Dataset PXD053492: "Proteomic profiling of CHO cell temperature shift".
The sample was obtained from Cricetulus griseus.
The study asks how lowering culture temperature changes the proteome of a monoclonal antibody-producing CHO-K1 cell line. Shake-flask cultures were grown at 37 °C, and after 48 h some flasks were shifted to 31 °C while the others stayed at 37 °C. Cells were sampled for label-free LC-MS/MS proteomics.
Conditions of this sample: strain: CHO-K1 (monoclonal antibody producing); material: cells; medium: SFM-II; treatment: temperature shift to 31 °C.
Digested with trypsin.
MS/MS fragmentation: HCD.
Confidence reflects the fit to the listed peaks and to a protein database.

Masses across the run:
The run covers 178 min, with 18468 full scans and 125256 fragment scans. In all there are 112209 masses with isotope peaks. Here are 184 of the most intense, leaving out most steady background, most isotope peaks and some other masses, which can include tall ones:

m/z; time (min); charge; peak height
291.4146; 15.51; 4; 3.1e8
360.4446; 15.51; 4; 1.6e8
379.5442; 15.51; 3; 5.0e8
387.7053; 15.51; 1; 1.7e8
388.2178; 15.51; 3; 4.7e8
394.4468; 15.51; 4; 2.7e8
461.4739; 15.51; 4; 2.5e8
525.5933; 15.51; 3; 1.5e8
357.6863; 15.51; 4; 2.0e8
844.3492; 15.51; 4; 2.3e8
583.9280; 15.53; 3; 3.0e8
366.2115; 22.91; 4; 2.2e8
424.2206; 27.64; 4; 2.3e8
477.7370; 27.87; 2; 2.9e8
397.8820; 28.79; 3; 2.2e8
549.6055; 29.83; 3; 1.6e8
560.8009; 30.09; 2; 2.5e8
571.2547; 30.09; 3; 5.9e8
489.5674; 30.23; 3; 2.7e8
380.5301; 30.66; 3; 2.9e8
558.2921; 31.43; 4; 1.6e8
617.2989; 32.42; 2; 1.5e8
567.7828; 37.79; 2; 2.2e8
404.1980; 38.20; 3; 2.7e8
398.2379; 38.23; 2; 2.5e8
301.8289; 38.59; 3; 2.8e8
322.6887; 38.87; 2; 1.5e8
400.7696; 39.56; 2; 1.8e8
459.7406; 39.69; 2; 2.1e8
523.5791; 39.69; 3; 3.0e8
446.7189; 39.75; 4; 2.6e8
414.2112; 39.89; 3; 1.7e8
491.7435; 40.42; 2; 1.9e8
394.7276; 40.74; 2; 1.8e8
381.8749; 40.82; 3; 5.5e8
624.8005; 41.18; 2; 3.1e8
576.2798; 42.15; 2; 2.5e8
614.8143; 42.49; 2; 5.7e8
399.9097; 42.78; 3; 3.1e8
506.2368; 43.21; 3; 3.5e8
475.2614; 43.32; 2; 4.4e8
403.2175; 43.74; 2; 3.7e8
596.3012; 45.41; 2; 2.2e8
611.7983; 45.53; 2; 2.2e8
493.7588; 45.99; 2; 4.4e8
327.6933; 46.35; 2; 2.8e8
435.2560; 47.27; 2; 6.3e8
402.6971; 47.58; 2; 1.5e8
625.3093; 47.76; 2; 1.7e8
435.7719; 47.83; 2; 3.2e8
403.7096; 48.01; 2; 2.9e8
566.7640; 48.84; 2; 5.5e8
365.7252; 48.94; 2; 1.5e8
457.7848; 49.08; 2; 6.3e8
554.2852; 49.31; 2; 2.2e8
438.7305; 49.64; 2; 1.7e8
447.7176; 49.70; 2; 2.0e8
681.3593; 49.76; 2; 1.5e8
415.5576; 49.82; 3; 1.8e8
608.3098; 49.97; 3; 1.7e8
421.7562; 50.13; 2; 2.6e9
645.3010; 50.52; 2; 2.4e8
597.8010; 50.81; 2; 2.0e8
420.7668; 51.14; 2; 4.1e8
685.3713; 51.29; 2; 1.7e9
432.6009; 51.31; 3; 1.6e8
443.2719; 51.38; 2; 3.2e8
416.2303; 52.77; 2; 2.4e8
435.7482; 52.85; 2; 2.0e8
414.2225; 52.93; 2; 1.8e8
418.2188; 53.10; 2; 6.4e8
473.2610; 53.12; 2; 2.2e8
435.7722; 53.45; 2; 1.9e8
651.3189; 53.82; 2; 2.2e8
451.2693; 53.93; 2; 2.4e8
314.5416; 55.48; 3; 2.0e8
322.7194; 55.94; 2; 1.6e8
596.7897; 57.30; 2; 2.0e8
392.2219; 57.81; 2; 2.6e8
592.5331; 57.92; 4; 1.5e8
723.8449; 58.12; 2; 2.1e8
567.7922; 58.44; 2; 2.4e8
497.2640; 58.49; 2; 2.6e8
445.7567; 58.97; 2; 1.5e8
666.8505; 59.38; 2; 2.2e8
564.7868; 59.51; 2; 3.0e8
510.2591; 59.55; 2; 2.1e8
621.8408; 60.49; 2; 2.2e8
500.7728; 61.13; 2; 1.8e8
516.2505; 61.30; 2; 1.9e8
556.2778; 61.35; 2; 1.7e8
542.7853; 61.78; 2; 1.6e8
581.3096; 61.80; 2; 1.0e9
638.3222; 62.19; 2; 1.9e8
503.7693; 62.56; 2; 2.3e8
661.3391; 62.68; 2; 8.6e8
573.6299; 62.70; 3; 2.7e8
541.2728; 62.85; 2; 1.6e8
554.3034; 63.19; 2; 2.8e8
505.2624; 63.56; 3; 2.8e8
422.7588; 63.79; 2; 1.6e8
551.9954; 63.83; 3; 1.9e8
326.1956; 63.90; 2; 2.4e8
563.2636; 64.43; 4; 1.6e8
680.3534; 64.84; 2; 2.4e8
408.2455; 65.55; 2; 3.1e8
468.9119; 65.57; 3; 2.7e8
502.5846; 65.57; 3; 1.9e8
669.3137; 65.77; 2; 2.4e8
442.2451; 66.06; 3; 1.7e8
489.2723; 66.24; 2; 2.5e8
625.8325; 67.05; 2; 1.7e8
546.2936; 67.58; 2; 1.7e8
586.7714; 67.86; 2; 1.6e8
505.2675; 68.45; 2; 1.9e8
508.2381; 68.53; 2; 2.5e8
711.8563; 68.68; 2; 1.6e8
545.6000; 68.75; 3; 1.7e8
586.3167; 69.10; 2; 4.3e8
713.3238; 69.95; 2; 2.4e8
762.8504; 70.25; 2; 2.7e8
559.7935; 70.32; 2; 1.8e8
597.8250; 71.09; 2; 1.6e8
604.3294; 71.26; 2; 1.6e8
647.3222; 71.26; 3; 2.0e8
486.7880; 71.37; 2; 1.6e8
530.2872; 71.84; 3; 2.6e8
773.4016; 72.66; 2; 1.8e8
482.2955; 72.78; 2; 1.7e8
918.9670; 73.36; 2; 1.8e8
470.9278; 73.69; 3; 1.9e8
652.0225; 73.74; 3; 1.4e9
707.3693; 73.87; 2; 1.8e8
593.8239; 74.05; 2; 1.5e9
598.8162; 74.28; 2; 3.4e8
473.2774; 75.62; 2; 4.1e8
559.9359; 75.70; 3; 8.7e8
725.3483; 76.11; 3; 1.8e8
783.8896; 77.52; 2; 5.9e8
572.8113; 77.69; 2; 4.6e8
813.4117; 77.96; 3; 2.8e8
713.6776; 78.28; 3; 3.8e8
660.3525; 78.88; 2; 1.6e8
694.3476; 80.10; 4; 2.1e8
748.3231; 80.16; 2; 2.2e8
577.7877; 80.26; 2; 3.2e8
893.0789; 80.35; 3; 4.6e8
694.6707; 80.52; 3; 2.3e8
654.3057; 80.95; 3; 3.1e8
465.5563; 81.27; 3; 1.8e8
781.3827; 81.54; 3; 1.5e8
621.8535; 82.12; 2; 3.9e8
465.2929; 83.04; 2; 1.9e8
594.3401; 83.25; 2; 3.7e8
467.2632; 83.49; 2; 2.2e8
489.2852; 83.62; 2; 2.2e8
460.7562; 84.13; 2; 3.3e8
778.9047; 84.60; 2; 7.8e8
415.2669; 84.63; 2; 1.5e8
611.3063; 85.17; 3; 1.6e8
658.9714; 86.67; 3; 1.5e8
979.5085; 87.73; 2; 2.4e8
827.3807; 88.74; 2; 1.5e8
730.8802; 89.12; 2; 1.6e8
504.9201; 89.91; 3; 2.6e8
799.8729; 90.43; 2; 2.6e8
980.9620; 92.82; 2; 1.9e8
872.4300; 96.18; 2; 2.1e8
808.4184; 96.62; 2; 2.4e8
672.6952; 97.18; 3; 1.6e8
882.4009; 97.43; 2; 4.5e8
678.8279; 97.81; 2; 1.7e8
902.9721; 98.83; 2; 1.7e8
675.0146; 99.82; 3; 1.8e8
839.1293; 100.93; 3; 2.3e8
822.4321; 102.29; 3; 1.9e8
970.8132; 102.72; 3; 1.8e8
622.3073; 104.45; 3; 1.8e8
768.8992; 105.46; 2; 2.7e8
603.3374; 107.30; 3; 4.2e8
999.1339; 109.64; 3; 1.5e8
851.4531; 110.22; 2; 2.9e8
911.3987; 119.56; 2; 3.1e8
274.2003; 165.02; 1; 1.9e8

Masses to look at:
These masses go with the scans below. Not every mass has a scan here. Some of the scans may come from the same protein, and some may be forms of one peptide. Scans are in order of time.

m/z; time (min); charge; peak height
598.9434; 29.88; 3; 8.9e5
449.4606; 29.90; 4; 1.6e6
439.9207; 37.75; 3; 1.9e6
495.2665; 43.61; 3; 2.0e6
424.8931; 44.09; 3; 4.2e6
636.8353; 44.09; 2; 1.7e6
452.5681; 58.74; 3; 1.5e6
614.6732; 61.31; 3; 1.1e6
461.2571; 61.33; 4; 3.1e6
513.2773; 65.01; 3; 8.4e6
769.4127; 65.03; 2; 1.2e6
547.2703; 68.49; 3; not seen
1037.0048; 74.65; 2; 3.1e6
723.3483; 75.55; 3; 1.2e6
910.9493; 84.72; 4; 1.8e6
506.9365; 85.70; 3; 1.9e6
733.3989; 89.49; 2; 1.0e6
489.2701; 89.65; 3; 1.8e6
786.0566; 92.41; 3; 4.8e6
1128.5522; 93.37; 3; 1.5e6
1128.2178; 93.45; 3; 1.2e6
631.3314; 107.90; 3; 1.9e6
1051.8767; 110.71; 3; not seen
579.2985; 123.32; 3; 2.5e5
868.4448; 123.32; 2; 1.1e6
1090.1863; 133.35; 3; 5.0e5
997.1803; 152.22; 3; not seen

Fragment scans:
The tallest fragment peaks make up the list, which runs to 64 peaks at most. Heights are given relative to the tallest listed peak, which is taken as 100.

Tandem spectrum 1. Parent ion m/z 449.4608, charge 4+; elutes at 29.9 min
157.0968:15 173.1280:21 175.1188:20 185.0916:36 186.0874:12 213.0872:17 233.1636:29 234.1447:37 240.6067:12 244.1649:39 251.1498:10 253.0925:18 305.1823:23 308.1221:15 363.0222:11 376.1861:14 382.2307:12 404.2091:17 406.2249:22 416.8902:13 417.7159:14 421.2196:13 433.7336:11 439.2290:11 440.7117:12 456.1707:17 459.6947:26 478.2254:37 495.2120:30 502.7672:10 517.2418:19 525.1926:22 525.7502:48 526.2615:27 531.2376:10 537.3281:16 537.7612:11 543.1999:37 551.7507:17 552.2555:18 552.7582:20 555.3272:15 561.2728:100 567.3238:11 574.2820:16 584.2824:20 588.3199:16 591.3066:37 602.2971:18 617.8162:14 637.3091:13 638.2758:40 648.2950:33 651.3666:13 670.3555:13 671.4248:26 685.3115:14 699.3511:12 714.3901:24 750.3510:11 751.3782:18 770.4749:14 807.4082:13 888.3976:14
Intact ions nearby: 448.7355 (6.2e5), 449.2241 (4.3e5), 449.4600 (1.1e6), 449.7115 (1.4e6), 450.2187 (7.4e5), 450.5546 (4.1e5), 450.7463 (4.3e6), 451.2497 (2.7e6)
Explained peaks:
234.14  y2
305.18  y3
555.33  y5
670.36  y6
807.41  y7
404.21  y7^2
525.75  y9^2
561.27  y10^2
617.82  y11^2
517.24  y9-NH3^2
552.26  y10-H2O^2
552.76  y10-NH3^2
213.09  b2-NH3
456.17  b4-H2O
543.20  b5-H2O
First choice: QTEDSLANEHDHLASK, near certain

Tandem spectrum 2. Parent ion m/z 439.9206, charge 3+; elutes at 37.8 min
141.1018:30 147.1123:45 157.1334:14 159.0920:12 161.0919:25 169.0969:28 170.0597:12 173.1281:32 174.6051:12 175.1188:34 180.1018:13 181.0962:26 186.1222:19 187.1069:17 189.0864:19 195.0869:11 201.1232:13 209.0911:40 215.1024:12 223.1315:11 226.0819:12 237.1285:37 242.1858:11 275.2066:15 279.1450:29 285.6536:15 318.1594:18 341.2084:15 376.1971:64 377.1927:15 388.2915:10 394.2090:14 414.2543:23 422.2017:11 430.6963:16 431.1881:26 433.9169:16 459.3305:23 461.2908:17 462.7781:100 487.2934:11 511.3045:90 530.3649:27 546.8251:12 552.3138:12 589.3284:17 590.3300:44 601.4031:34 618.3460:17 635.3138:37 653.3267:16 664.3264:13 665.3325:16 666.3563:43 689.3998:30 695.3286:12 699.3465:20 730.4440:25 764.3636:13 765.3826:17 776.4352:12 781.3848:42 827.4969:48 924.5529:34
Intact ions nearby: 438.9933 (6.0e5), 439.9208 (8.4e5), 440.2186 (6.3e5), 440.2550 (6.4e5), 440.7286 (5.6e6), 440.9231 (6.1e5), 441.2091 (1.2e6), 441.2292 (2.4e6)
Explained peaks:
147.11  y1
275.21  y2
388.29  y3
459.33  y4
530.36  y5
601.40  y6
730.44  y7
827.50  y8
414.25  y8^2
924.55  y9
462.78  y9^2
511.30  y10^2
341.21  y10^3
546.83  y11^2
394.21  b4
209.09  b2-NH3
279.15  b3-H2O
376.20  b4-H2O
699.35  b7-H2O
433.92  parent-H2O^3
141.10  int PA-CO
169.10  int PA
242.19  int LK
First choice: QPAPPPEAAALKK, near certain

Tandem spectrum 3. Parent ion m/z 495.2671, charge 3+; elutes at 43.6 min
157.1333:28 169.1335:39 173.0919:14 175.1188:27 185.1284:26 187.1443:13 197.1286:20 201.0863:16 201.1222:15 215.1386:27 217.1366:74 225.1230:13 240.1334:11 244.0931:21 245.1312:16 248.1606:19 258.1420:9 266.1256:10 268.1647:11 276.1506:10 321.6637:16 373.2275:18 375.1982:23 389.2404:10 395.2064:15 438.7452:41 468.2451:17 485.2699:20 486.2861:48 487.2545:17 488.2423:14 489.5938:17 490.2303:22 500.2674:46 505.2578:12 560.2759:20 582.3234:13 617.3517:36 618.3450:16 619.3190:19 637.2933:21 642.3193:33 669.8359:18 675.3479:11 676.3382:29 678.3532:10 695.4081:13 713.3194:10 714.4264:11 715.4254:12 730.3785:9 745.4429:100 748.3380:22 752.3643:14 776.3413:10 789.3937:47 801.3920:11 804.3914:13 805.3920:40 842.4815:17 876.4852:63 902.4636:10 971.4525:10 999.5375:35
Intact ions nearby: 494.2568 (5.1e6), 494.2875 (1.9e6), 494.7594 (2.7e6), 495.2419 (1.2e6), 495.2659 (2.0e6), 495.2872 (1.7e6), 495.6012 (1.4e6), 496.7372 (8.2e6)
Explained peaks:
248.16  y2
505.26  y4
642.32  y5
321.66  y5^2
789.39  y6
902.46  y7
999.54  y8
500.27  y8^2
678.35  y11^2
485.27  b4
582.32  b5
695.41  b6
842.48  b7
487.25  y4-H2O
488.24  y4-NH3
669.84  y11-NH3^2
240.13  b2-NH3
468.25  b4-NH3
489.59  parent-NH3^3
First choice: KQDIPLFHQETK, near certain

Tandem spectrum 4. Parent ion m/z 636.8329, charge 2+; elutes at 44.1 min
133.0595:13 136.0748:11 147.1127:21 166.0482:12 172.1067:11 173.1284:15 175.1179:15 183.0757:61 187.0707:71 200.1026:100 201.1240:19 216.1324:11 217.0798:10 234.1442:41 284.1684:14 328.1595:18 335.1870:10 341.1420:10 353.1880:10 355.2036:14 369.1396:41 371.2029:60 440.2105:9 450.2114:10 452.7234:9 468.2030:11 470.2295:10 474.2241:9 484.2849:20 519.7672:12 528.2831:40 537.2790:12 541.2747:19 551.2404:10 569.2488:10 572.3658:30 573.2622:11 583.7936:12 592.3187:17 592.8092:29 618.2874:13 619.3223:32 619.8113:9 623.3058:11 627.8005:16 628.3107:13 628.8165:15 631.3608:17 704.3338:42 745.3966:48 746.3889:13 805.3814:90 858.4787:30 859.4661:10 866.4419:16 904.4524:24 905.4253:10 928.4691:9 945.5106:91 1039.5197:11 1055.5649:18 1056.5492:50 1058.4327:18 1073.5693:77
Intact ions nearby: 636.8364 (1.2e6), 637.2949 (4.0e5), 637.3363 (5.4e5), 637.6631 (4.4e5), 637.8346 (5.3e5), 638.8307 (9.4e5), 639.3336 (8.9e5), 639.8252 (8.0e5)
Explained peaks:
147.11  y1
234.14  y2
371.20  y3
484.28  y4
631.36  y5
745.40  y6
858.48  y7
945.51  y8
1073.57  y9
200.10  b2
328.16  b3
528.28  b5
1039.52  b9
216.13  y2-H2O
353.19  y3-H2O
1055.56  y9-H2O
1056.55  y9-NH3
592.32  y10-H2O^2
592.81  y10-NH3^2
183.08  b2-NH3
172.11  a2
173.13  int SL-CO
201.12  int SL
First choice: AQQSLNFIHSK, near certain

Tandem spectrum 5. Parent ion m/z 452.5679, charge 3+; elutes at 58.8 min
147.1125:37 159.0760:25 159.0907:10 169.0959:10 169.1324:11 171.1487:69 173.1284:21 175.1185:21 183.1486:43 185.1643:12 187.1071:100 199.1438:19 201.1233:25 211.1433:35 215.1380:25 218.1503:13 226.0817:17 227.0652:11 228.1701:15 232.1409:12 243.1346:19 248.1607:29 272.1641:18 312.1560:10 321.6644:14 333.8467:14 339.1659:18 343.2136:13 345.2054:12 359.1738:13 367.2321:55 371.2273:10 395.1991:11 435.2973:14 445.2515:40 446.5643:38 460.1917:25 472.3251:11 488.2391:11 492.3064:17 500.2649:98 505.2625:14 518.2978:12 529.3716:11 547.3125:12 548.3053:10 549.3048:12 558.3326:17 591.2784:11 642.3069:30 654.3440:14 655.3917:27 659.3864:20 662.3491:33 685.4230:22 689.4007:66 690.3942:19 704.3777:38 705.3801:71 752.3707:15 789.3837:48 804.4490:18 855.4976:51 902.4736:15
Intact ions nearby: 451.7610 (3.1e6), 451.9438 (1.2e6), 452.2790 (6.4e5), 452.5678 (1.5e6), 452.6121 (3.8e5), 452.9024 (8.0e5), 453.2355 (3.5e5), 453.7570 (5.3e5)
Against scan 3, this peptide measures about 128.10 Da lighter. Recurring here: that scan's y2, y4, y5^2, y6, y7 and y8^2.
Explained peaks:
147.11  y1
248.16  y2
505.26  y4
321.66  y5^2
789.38  y6
395.20  y6^2
902.47  y7
500.26  y8^2
333.85  y8^3
488.24  y4-NH3
226.08  b2-H2O
227.07  b2-NH3
339.17  b3-H2O
549.30  b5-H2O
446.56  parent-H2O^3
752.37  int PLFHQE
First choice: QDIPLFHQETK, near certain
Probable co-eluting peptide: SALVKPVTINVGR/3 at m/z 451.94, with b2 159.08, y1 175.12, y2 232.14, b4 371.23, y4 445.25, y5 558.33, y6 659.39

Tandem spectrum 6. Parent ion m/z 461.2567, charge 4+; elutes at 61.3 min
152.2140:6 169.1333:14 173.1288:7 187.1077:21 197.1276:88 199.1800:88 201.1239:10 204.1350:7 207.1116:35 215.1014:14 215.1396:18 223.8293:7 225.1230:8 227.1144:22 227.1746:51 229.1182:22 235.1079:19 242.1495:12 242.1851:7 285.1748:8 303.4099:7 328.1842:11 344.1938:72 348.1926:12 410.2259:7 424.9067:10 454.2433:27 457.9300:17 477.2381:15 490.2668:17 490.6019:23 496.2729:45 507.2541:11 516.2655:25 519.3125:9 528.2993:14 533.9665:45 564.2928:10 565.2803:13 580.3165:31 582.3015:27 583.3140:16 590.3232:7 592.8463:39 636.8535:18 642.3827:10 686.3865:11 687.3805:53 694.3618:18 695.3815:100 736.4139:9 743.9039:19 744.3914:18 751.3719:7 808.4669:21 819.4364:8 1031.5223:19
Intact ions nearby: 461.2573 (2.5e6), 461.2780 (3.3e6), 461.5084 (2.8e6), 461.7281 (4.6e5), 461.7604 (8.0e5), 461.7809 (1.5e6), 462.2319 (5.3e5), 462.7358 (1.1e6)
Explained peaks:
583.31  y5
819.44  y7
410.23  y7^2
1031.52  y9
516.27  y9^2
580.32  y10^2
636.85  y11^2
424.91  y11^3
686.39  y12^2
457.93  y12^3
743.90  y13^2
496.27  y13^3
533.97  y14^3
507.25  y9-H2O^2
225.12  b2-H2O
215.14  a2
328.18  int IDV
First choice: EIIDVIKPDHVEGIHK, near certain

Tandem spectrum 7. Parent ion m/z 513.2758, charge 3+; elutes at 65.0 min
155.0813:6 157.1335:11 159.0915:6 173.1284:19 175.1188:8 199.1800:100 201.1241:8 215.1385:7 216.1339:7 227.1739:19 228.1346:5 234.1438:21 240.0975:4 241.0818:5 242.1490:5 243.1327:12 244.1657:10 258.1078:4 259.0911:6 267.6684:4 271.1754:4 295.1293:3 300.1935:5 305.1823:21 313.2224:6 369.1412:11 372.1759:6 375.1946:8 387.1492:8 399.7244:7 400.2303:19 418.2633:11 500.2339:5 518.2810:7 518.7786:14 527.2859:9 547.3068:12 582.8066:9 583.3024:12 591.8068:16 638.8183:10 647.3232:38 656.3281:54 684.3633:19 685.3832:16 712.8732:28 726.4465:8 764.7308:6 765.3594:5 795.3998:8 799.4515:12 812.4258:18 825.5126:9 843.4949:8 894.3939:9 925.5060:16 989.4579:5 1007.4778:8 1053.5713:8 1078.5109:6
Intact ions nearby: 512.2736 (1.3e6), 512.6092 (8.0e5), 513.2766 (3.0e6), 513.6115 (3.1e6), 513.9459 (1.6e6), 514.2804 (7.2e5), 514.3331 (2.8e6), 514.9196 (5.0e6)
Explained peaks:
234.14  y2
305.18  y3
418.26  y4
547.31  y5
684.36  y6
812.43  y7
925.51  y8
1053.57  y9
527.29  y9^2
591.81  y10^2
656.33  y11^2
712.87  y12^2
227.17  b2
216.13  y2-H2O
201.12  y4-NH3^2
795.40  y7-NH3
518.28  y9-H2O^2
518.78  y9-NH3^2
582.81  y10-H2O^2
583.30  y10-NH3^2
647.32  y11-H2O^2
199.18  a2
215.14  int LE-CO
240.10  int EQ-H2O
241.08  int EE-H2O
242.15  int QL
243.13  int LE
258.11  int EQ
259.09  int EE
369.14  int EEQ-H2O
372.18  int LEE
387.15  int EEQ
500.23  int LEEQ
First choice: LLEEQLQHEIASK, near certain

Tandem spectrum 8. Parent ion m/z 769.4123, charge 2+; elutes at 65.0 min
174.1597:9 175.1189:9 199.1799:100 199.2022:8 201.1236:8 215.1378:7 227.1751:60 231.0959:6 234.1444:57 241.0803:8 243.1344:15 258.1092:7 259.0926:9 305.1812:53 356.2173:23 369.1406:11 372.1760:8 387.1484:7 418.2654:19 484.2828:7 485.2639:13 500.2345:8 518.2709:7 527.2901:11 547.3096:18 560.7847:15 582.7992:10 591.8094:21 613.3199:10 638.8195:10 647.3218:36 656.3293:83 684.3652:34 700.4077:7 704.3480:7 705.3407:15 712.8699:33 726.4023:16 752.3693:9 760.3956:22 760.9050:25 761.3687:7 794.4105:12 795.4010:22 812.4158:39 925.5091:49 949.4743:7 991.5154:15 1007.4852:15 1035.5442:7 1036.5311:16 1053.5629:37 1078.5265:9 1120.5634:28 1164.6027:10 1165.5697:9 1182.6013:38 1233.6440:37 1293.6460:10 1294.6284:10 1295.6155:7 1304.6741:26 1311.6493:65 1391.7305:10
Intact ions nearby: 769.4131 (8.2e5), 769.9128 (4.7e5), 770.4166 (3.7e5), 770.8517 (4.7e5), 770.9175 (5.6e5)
Same neutral mass as scan 7, at another charge and at about the same time. Recurring here: scan 7's y6, y7, y8, y9, y9^2, y10^2, y11^2 and y12^2.
Explained peaks:
234.14  y2
305.18  y3
418.27  y4
547.31  y5
684.37  y6
812.42  y7
925.51  y8
1053.56  y9
527.29  y9^2
1182.60  y10
591.81  y10^2
1311.65  y11
656.33  y11^2
712.87  y12^2
227.18  b2
356.22  b3
485.26  b4
613.32  b5
726.40  b6
991.52  b8
1120.56  b9
560.78  b9^2
1233.64  b10
1304.67  b11
1391.73  b12
794.41  y7-H2O
795.40  y7-NH3
1035.54  y9-H2O
1036.53  y9-NH3
1164.60  y10-H2O
1165.57  y10-NH3
582.80  y10-H2O^2
1293.65  y11-H2O
1294.63  y11-NH3
647.32  y11-H2O^2
199.18  a2
760.91  parent-NH3^2
215.14  int LE-CO
231.10  int EE-CO
241.08  int EE-H2O
243.13  int LE
258.11  int EQ
259.09  int EE
369.14  int EEQ-H2O
372.18  int LEE
387.15  int EEQ
500.23  int LEEQ
First choice: LLEEQLQHEIASK, near certain

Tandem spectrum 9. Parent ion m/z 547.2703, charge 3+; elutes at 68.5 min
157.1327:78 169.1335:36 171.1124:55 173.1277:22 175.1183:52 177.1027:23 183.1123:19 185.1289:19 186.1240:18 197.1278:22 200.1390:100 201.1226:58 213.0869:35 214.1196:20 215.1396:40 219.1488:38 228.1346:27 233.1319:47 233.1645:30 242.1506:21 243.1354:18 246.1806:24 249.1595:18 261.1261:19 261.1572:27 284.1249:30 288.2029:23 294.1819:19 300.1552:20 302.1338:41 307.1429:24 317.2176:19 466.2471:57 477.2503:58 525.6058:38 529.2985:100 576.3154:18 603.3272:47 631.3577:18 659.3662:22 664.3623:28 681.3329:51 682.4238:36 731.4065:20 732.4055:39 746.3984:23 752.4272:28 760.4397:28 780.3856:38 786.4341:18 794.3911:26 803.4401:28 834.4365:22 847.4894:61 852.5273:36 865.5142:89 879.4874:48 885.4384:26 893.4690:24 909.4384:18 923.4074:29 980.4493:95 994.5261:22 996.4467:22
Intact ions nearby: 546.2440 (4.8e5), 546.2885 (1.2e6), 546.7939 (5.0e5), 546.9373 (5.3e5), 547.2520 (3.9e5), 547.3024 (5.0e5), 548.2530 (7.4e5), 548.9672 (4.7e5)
Explained peaks:
294.18  y2
893.47  y7
746.40  y12^2
261.13  b2
760.44  y6-H2O
681.33  y11-NH3^2
197.13  b2-CH4SO
233.13  a2
525.61  parent-CH4SO^3
First choice: M[Oxidation]LQEVEDENKLFK selected as M+1, long shot

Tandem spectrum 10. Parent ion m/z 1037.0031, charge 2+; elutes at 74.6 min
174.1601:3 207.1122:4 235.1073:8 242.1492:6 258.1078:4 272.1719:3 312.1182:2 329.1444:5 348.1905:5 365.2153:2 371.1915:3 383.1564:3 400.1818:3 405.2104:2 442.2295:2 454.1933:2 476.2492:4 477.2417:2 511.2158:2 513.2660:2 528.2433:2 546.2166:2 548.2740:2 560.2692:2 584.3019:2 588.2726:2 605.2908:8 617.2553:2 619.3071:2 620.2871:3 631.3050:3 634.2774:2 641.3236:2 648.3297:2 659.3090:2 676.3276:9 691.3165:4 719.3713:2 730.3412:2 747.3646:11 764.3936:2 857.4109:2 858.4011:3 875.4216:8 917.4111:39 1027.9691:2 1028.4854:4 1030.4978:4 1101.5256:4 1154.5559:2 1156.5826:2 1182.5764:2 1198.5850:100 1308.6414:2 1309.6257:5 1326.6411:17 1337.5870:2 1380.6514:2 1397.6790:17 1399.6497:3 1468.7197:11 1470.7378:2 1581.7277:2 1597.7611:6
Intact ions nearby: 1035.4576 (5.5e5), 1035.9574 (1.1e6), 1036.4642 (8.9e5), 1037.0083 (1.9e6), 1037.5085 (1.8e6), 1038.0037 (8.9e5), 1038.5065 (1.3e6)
Explained peaks:
272.17  y2
691.32  y6
917.41  y8
1030.50  y9
1101.53  y10
1198.59  y11
1326.64  y12
1397.68  y13
1468.72  y14
1597.76  y15
235.11  b2
348.19  b3
476.25  b4
605.29  b5
676.33  b6
747.36  b7
875.42  b8
1308.64  y12-H2O
1309.63  y12-NH3
1380.65  y13-NH3
730.34  b7-NH3
857.41  b8-H2O
858.40  b8-NH3
207.11  a2
648.33  a6
719.37  a7
1028.49  parent-NH3^2
242.15  int LQ
258.11  int QE
329.14  int QEA
371.19  int LQE
400.18  int QEAA
405.21  int YLQ
442.23  int LQEA
First choice: AYLQEAAQPALPEAC[Carbamidomethyl]STPR, near certain

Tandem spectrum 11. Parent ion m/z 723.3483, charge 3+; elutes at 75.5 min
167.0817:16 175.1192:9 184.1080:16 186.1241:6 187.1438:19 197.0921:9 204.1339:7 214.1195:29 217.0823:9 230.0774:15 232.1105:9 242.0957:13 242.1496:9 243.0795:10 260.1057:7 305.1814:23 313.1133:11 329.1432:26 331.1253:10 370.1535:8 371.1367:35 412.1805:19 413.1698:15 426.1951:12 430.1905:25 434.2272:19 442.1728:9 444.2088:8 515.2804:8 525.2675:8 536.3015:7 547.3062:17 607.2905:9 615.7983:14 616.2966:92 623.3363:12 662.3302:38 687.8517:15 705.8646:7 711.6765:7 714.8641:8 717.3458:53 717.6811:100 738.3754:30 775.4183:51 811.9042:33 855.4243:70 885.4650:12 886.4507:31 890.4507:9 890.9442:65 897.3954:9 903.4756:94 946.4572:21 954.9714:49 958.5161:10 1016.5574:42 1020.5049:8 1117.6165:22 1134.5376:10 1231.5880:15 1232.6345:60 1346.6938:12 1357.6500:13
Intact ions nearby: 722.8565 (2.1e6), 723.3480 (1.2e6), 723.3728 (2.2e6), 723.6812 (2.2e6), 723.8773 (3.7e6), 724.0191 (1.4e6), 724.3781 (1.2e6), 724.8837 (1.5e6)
Explained peaks:
175.12  y1
536.30  y8^2
687.85  y11^2
738.38  y12^2
811.90  y13^2
855.42  y14^2
890.94  y15^2
954.97  y16^2
1020.50  y17^2
260.11  b2
946.46  y16-NH3^2
242.10  b2-H2O
243.08  b2-NH3
370.15  b3-H2O
371.14  b3-NH3
442.17  b4-NH3
232.11  a2
717.35  parent-H2O^3
717.68  parent-NH3^3
First choice: QMQASFTSSEQELEQLRR, near certain
Probable co-eluting peptide: VNDTIQIDLETGK/2 at m/z 723.38, with y2 204.13, b2 214.12, y3 305.18, b3 329.14, b4 430.19, y4 434.23, y5 547.31, y6 662.33, y7 775.42, y8 903.48, y9 1016.56, y10 1117.62, y11 1232.63

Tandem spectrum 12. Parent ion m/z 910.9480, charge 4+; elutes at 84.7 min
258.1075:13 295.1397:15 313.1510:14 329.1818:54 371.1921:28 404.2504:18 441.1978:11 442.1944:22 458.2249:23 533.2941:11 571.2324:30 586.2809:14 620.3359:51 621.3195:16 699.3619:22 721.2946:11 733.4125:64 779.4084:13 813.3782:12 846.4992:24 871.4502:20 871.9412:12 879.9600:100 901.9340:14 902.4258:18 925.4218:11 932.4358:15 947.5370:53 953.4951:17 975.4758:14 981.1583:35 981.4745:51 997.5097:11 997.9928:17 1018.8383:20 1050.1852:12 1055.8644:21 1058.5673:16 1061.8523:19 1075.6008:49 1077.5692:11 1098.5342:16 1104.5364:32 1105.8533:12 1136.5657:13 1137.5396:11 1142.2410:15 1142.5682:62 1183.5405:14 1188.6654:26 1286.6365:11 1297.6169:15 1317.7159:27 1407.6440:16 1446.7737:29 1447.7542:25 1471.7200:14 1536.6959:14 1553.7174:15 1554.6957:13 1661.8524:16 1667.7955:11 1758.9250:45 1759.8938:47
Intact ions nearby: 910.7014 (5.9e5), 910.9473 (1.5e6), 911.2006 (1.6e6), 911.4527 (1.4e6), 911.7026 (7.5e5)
Explained peaks:
404.25  y3
533.29  y4
620.34  y5
733.41  y6
846.50  y7
947.54  y8
1075.60  y9
1188.67  y10
1317.72  y11
1446.77  y12
1661.85  y14
1758.93  y15
879.96  y15^2
953.50  y16^2
1286.64  y22^2
1471.72  y25^2
981.47  y25^3
1061.85  y27^3
1142.57  y29^3
329.18  b3
458.22  b4
586.28  b5
699.36  b6
1058.57  y9-NH3
779.41  y13-NH3^2
871.45  y15-NH3^2
441.20  b4-NH3
258.11  int EQ
295.14  int PSQ-H2O
313.15  int PSQ
371.19  int QIE
442.19  int PSQE
571.23  int PSQEE
First choice: SQIEQLNQQN[Deamidated]HQQASFPSQEELQTIISEKEK, long shot / SQIEQLN[Deamidated]QQNHQQASFPSQEELQTIISEKEK, long shot / SQIEQLNQ[Deamidated]QNHQQASFPSQEELQTIISEKEK, long shot / SQIEQLNQQNHQ[Deamidated]QASFPSQEELQTIISEKEK, long shot

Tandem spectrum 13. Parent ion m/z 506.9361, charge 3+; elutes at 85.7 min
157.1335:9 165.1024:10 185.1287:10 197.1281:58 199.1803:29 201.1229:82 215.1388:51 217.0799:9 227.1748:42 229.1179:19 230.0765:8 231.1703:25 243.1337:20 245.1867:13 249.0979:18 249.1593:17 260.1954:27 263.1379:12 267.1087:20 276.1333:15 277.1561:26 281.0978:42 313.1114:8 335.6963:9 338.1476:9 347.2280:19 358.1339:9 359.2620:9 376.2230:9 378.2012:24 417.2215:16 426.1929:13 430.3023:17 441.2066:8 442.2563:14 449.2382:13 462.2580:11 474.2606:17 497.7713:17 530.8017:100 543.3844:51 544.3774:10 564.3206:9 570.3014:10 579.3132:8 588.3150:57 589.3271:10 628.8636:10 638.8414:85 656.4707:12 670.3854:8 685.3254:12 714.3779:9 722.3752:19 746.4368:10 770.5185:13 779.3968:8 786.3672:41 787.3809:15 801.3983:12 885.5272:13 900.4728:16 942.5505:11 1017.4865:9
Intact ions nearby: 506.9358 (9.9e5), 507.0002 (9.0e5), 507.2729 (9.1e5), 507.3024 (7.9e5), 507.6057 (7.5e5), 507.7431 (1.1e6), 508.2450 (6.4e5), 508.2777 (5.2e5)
Explained peaks:
260.20  y2
347.23  y3
462.26  y4
474.26  y8^2
530.80  y9^2
588.32  y10^2
638.84  y11^2
243.13  b2
579.31  y10-H2O^2
215.14  a2
First choice: ELTDLRSELDSLK, near certain
Probable co-eluting peptide: AGDNILAVLK/2 at m/z 507.30, with b4 358.13, y3 359.26, y4 430.30, y5 543.38, y6 656.47

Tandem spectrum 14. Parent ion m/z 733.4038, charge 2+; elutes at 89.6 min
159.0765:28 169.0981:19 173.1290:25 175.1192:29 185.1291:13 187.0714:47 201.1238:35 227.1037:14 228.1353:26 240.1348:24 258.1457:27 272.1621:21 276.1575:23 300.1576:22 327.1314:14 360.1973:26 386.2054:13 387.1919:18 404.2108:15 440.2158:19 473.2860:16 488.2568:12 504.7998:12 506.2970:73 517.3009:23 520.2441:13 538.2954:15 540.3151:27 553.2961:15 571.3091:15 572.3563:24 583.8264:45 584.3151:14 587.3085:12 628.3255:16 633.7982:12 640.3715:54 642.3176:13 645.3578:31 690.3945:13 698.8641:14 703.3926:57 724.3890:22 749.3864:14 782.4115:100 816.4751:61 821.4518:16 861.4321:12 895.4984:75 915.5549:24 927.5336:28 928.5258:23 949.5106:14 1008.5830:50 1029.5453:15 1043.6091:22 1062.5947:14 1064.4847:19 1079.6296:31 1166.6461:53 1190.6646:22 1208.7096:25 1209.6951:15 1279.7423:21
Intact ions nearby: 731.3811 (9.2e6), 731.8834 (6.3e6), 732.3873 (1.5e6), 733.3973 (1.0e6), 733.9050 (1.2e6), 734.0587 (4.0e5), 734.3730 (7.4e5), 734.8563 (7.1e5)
Explained peaks:
276.16  y2
404.21  y3
517.30  y4
645.36  y5
782.41  y6
895.50  y7
1008.58  y8
504.80  y8^2
1079.63  y9
540.32  y9^2
1166.65  y10
583.83  y10^2
1279.74  y11
640.37  y11^2
187.07  b2
300.16  b3
387.19  b4
571.31  b6
821.45  b8
949.51  b9
1062.59  b10
1190.66  b11
258.15  y2-H2O
386.21  y3-H2O
628.33  y5-NH3
440.22  b5-H2O
553.30  b6-H2O
587.31  b11-NH3^2
159.08  a2
272.16  a3
724.39  parent-H2O^2
173.13  int LS-CO
185.13  int AL
201.12  int LS
First choice: GELSALLHQLQEK, near certain

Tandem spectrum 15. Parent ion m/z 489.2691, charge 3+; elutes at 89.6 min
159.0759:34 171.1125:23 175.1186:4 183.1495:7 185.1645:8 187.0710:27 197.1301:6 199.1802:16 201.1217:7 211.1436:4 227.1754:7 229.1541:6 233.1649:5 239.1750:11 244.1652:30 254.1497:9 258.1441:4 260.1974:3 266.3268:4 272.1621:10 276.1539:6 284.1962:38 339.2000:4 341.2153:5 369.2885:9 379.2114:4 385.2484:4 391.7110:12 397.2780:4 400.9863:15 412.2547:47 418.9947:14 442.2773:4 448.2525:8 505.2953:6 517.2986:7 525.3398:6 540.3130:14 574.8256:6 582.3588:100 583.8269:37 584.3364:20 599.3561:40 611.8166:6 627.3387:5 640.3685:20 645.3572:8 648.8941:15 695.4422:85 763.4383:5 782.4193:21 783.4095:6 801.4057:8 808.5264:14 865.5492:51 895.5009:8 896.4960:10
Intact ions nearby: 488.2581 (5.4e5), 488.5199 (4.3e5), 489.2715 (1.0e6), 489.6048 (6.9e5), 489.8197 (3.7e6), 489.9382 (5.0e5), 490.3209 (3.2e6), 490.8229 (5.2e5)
The same neutral mass as scan 14, at another charge and at about the same time. The peaks in common include that scan's y2, y4, y5, y6, y7, y9^2, y10^2 and y11^2.
Explained peaks:
276.15  y2
517.30  y4
645.36  y5
782.42  y6
391.71  y6^2
895.50  y7
448.25  y7^2
540.31  y9^2
583.83  y10^2
640.37  y11^2
187.07  b2
258.14  y2-H2O
627.34  y5-H2O
574.83  y10-H2O^2
159.08  a2
272.16  a3
379.21  int LHQ
First choice: GELSALLHQLQEK, near certain
Probable co-eluting peptide: LGLLGLPAPK/2 at m/z 489.82, with b2 171.11, y2 244.17, b3 284.20, b4 397.28, y4 412.25, y5 525.34, y6 582.36, y7 695.44, y8 808.53, y9 865.55

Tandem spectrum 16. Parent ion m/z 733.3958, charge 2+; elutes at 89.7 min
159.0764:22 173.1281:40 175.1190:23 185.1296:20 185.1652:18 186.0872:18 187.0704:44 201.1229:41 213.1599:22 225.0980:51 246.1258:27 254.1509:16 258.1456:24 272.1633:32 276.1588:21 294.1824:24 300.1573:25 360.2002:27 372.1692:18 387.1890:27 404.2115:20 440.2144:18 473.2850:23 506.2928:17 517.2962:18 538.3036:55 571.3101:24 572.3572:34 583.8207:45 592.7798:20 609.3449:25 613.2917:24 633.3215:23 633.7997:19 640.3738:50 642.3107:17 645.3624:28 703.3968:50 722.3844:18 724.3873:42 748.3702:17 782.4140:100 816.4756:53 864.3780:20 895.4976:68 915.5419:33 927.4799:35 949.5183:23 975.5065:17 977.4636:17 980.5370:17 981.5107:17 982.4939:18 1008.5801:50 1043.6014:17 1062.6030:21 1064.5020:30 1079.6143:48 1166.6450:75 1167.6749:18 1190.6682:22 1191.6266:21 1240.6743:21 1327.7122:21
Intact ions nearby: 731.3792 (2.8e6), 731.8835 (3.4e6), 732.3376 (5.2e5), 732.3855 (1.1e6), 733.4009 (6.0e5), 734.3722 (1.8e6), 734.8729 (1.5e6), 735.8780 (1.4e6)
Same neutral mass as scan 15, at another charge and at about the same time. Shared peaks include that scan's b2, y2, y4, y5, y6, y7, y10^2 and y11^2.
Explained peaks:
276.16  y2
404.21  y3
517.30  y4
645.36  y5
782.41  y6
895.50  y7
1008.58  y8
1079.61  y9
1166.65  y10
583.82  y10^2
640.37  y11^2
187.07  b2
300.16  b3
387.19  b4
571.31  b6
949.52  b9
1062.60  b10
1190.67  b11
258.15  y2-H2O
440.21  b5-H2O
159.08  a2
272.16  a3
724.39  parent-H2O^2
173.13  int LS-CO
185.13  int AL
201.12  int LS
First choice: GELSALLHQLQEK, very likely

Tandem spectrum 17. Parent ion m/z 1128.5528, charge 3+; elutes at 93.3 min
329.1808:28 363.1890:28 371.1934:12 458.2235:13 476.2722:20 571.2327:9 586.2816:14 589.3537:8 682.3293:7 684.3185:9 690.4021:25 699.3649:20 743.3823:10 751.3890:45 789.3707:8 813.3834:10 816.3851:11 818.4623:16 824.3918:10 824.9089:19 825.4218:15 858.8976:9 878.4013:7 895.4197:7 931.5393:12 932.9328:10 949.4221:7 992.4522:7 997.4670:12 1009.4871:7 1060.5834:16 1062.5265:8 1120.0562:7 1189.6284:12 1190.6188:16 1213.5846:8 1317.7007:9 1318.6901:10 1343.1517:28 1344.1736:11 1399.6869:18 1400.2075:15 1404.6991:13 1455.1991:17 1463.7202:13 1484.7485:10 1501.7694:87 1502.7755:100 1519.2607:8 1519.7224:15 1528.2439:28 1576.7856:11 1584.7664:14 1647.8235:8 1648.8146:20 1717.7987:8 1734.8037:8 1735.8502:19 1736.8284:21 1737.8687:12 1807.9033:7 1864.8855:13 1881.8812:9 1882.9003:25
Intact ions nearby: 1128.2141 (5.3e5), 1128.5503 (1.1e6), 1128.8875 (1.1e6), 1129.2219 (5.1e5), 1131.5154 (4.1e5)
Explained peaks:
363.19  y3
476.27  y4
589.35  y5
690.40  y6
818.46  y7
931.54  y8
1060.58  y9
1189.63  y10
1317.70  y11
1404.70  y12
1501.77  y13
751.39  y13^2
1648.81  y14
824.91  y14^2
1735.85  y15
1343.15  y23^2
1399.69  y24^2
1463.72  y25^2
1528.24  y26^2
1584.77  y27^2
329.18  b3
458.22  b4
586.28  b5
699.36  b6
789.37  b13^2
1882.90  b16
1484.75  y13-NH3
1213.58  y21-NH3^2
1455.20  y25-NH3^2
1519.72  y26-NH3^2
682.33  b6-NH3
816.39  b14-NH3^2
1717.80  b15-H2O
1864.89  b16-H2O
932.93  b16-H2O^2
371.19  int QIE
571.23  int PSQEE
684.32  int PSQEEL
1502.78  y13 M+1
First choice: SQIEQLNQQN[Deamidated]HQQASFPSQEELQTIISEK, long shot / SQIEQLN[Deamidated]QQNHQQASFPSQEELQTIISEK, long shot / SQIEQLNQQNHQQASFPSQEELQTIISEK selected as M+1, long shot / SQIEQLNQQ[Deamidated]NHQQASFPSQEELQTIISEK, long shot

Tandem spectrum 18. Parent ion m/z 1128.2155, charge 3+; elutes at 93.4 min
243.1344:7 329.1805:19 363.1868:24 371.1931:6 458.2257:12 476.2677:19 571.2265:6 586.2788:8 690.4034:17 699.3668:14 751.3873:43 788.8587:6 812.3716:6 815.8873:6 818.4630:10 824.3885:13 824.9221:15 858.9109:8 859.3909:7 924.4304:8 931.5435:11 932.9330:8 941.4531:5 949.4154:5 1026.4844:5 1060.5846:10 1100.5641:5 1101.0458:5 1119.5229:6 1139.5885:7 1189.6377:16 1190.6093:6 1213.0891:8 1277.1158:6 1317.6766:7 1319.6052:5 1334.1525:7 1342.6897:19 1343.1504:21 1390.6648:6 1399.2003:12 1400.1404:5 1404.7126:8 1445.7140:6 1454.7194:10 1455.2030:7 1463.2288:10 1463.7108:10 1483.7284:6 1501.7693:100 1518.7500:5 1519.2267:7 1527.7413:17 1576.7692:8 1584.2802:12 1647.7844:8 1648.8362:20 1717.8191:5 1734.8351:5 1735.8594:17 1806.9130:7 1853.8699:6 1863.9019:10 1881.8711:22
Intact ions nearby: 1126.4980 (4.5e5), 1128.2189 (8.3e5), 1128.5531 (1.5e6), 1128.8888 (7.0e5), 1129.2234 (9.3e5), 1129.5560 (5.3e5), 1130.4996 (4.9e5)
Explained peaks:
363.19  y3
476.27  y4
690.40  y6
818.46  y7
931.54  y8
1060.58  y9
1189.64  y10
1317.68  y11
1404.71  y12
1501.77  y13
751.39  y13^2
1648.84  y14
824.92  y14^2
1735.86  y15
1806.91  y16
1100.56  y19^2
1399.20  y24^2
1463.23  y25^2
1527.74  y26^2
1584.28  y27^2
329.18  b3
458.23  b4
586.28  b5
699.37  b6
941.45  b8
1576.77  b13
1647.78  b14
824.39  b14^2
1734.84  b15
1881.87  b16
1213.09  y21-NH3^2
1277.12  y22-NH3^2
1334.15  y23-NH3^2
1390.66  y24-NH3^2
1454.72  y25-NH3^2
1518.75  y26-H2O^2
1519.23  y26-NH3^2
924.43  b8-NH3
815.89  b14-NH3^2
1717.82  b15-NH3
858.91  b15-H2O^2
859.39  b15-NH3^2
1863.90  b16-H2O
932.93  b16-NH3^2
243.13  int IE
371.19  int QIE
First choice: SQIEQLNQQNHQQASFPSQEELQTIISEK, near certain

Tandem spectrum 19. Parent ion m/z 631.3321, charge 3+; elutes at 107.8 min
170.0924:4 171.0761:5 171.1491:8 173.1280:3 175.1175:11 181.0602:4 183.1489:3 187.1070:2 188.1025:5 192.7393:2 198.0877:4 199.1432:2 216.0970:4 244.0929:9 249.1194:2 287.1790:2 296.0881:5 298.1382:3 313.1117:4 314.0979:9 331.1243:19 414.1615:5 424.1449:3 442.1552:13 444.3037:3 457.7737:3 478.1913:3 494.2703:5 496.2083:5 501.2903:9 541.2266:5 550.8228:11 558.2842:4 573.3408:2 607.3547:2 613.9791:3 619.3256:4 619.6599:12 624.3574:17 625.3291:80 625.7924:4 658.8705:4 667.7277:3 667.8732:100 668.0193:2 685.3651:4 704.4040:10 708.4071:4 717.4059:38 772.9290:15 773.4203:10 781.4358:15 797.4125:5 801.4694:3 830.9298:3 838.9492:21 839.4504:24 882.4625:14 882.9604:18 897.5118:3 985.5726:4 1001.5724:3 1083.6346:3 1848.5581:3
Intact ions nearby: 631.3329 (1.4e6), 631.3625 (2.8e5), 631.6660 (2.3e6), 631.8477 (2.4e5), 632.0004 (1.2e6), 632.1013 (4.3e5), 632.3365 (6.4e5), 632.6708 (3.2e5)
Explained peaks:
175.12  y1
444.30  y3
573.34  y4
287.18  y4^2
457.77  y7^2
1001.57  y8
501.29  y8^2
550.82  y9^2
624.36  y10^2
667.87  y11^2
717.41  y12^2
781.44  y13^2
838.95  y14^2
882.46  y15^2
216.10  b2
331.12  b3
685.37  y5-NH3
897.51  y7-NH3
658.87  y11-H2O^2
708.41  y12-H2O^2
772.93  y13-NH3^2
198.09  b2-H2O
313.11  b3-H2O
314.10  b3-NH3
442.16  b4-NH3
541.23  b5-NH3
188.10  a2
625.33  parent-H2O^3
187.11  int VS
244.09  int DQ
839.45  y14^2 M+1
882.96  y15^2 M+1
First choice: QSDQVSFVSLVEELRR, near certain

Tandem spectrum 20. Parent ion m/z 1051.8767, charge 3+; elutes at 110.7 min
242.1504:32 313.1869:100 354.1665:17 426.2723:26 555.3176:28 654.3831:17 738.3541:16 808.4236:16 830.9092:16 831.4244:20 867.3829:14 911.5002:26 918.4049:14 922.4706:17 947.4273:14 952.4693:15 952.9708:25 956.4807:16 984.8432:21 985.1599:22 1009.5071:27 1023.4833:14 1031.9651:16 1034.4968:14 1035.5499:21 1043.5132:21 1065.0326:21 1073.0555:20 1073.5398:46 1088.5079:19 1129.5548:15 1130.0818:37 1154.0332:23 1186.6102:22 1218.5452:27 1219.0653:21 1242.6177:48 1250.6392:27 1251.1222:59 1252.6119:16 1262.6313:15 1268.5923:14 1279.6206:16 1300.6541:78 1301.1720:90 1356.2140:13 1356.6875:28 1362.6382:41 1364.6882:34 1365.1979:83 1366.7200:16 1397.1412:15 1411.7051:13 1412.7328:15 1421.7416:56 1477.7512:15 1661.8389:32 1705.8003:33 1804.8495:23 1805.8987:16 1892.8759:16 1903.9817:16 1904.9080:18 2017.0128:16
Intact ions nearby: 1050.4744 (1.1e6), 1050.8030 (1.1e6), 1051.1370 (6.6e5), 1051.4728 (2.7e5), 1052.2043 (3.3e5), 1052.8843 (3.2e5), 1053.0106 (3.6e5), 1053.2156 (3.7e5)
Explained peaks:
1362.64  y11
1705.80  y14
1804.85  y15
952.47  y16^2
2017.01  y17
1073.06  y18^2
1186.61  y20^2
1250.64  y21^2
1364.69  y23^2
313.19  b3
426.27  b4
555.32  b5
654.38  b6
1412.73  y24-NH3^2
1301.17  b23-H2O^2
1365.20  b24-H2O^2
952.97  y16^2 M+1
First choice: ALQLEVQNLQIVVSQQPNKDIMEQMEK, very likely

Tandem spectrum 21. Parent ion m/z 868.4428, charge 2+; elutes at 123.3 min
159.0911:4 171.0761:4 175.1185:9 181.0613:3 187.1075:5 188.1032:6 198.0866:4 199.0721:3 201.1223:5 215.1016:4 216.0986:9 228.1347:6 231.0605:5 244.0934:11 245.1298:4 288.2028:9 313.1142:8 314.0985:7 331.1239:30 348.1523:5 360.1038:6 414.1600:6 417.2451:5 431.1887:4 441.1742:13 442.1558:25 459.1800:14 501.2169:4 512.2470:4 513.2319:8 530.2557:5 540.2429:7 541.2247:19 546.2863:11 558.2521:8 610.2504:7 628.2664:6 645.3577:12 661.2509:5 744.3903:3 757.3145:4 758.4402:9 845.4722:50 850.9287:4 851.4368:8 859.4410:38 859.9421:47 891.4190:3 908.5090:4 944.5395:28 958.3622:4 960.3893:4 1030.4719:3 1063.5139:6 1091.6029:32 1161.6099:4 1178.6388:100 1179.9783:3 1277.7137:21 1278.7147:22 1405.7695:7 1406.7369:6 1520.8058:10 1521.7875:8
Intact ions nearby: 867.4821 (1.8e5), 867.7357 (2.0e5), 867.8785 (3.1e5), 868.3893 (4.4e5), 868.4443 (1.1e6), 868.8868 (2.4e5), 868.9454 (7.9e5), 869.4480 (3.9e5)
Against scan 19, this peptide measures about 156.10 Da lighter. Shared peaks include scan 19's b2, b3 and y1. Shifted by that mass: that scan's y3 to 288.20 (y2 here), y4 to 417.25 (y3 here), y8 to 845.47 (y7 here).
Explained peaks:
175.12  y1
288.20  y2
417.25  y3
546.29  y4
645.36  y5
758.44  y6
845.47  y7
944.54  y8
1091.60  y9
1178.64  y10
1277.71  y11
1405.77  y12
1520.81  y13
216.10  b2
331.12  b3
459.18  b4
558.25  b5
891.42  b8
1161.61  y10-NH3
198.09  b2-H2O
199.07  b2-NH3
313.11  b3-H2O
314.10  b3-NH3
441.17  b4-H2O
442.16  b4-NH3
540.24  b5-H2O
541.22  b5-NH3
188.10  a2
431.19  a4
530.26  a5
859.44  parent-H2O^2
859.94  parent-NH3^2
187.11  int VS
201.12  int SL
228.13  int QV
244.09  int DQ
1278.71  y11 M+1
First choice: QSDQVSFVSLVEELR, near certain

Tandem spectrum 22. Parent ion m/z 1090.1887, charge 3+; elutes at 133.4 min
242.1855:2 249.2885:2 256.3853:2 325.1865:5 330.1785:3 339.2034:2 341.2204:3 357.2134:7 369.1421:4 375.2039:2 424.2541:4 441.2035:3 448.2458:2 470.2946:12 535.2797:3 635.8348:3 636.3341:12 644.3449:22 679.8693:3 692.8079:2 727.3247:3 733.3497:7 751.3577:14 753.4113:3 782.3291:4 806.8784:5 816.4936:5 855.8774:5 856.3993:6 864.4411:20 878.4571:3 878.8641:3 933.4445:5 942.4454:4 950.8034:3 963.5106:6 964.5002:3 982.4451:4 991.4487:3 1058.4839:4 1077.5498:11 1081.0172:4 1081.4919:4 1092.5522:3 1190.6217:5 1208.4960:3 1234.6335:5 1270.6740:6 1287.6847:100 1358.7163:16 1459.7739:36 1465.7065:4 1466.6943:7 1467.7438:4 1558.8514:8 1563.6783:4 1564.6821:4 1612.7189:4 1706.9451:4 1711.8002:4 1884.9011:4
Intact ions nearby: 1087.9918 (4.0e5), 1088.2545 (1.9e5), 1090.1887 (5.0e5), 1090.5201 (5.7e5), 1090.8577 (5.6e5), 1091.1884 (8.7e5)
Explained peaks:
448.25  y4
535.28  y5
636.33  y6
751.36  y7
864.44  y8
963.51  y9
1077.55  y10
1190.62  y11
1287.68  y12
644.34  y12^2
1358.72  y13
679.87  y13^2
1459.77  y14
1558.85  y15
357.21  b3
470.29  b4
753.41  b7
991.45  b9
1563.68  b14
782.33  b14^2
855.88  b15^2
733.35  y7-H2O
1270.67  y12-NH3
635.83  y12-NH3^2
339.20  b3-H2O
1465.71  b14-H3PO4
1612.72  b15-H3PO4
806.88  b15-H3PO4^2
1711.80  b16-H3PO4
856.40  b16-H3PO4^2
942.45  b18-H3PO4^2
982.45  b18-H2O^2
242.19  int LK
325.19  int PLN
375.20  int QFV
424.25  int PLNV
1564.68  b14 M+1
First choice: DLKLPDAS[Phospho]AGEEEQFVTAPLNVLDTSSSVR, very likely

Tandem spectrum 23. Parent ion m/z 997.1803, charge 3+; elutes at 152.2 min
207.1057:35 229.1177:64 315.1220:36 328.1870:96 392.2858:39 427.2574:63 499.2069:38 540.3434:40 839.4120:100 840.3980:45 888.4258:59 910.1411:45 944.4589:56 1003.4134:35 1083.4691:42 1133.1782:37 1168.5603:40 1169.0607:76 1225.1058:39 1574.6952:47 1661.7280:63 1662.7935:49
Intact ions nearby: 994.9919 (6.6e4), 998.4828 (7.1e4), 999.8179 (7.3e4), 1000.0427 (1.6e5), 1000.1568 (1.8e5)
Explained peaks: -
First choice: no peptide assigned

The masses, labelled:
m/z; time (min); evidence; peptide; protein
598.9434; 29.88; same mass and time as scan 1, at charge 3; QTEDSLANEHDHLASK; Ktn1
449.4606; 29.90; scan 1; QTEDSLANEHDHLASK; Ktn1
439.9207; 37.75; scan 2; QPAPPPEAAALKK; Ktn1
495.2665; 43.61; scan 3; KQDIPLFHQETK; Ktn1
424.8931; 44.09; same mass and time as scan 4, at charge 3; AQQSLNFIHSK; Ktn1
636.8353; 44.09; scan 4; AQQSLNFIHSK; Ktn1
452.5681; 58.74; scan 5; QDIPLFHQETK; Ktn1
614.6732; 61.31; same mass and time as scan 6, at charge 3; EIIDVIKPDHVEGIHK; Ktn1
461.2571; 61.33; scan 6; EIIDVIKPDHVEGIHK; Ktn1
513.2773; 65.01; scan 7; LLEEQLQHEIASK; Ktn1
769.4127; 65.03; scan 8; LLEEQLQHEIASK; Ktn1
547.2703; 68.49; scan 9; M[Oxidation]LQEVEDENKLFK selected as M+1 (only a guess); Ktn1, if the peptide is right
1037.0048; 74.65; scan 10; AYLQEAAQPALPEAC[Carbamidomethyl]STPR; Ktn1
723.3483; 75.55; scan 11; QMQASFTSSEQELEQLRR; Ktn1
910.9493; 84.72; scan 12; SQIEQLNQQN[Deamidated]HQQASFPSQEELQTIISEKEK (only a guess); Ktn1, if the peptide is right
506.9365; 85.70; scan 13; ELTDLRSELDSLK; Ktn1
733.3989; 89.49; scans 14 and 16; GELSALLHQLQEK; Ktn1
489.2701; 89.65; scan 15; GELSALLHQLQEK; Ktn1
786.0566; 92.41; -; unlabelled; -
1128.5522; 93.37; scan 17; SQIEQLNQQN[Deamidated]HQQASFPSQEELQTIISEK (only a guess); Ktn1, if the peptide is right
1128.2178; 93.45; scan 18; SQIEQLNQQNHQQASFPSQEELQTIISEK; Ktn1
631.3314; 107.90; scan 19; QSDQVSFVSLVEELRR; Ktn1
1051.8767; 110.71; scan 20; ALQLEVQNLQIVVSQQPNKDIMEQMEK; Ktn1
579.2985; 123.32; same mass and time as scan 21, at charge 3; QSDQVSFVSLVEELR; Ktn1
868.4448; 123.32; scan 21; QSDQVSFVSLVEELR; Ktn1
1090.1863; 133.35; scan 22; DLKLPDAS[Phospho]AGEEEQFVTAPLNVLDTSSSVR; Ktn1
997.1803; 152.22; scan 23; unlabelled; -

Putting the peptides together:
- Scans 1, 2, 3, 4, 5, 6, 7, 8, 10, 11, 13, 14, 15, 16, 18, 19, 20, 21 and 22: 16 peptides of Kinectin 1 (Ktn1, A0A8C2MDD5). These scans cover residues 83-112, 151-163, 190-201, 250-265, 325-337, 618-633, 684-696, 709-735, 786-801, 909-927, 975-1003, 1006-1018, 1176-1193 and 1285-1295 of its 1350 residues. Scans 9, 12 and 17 may belong here too.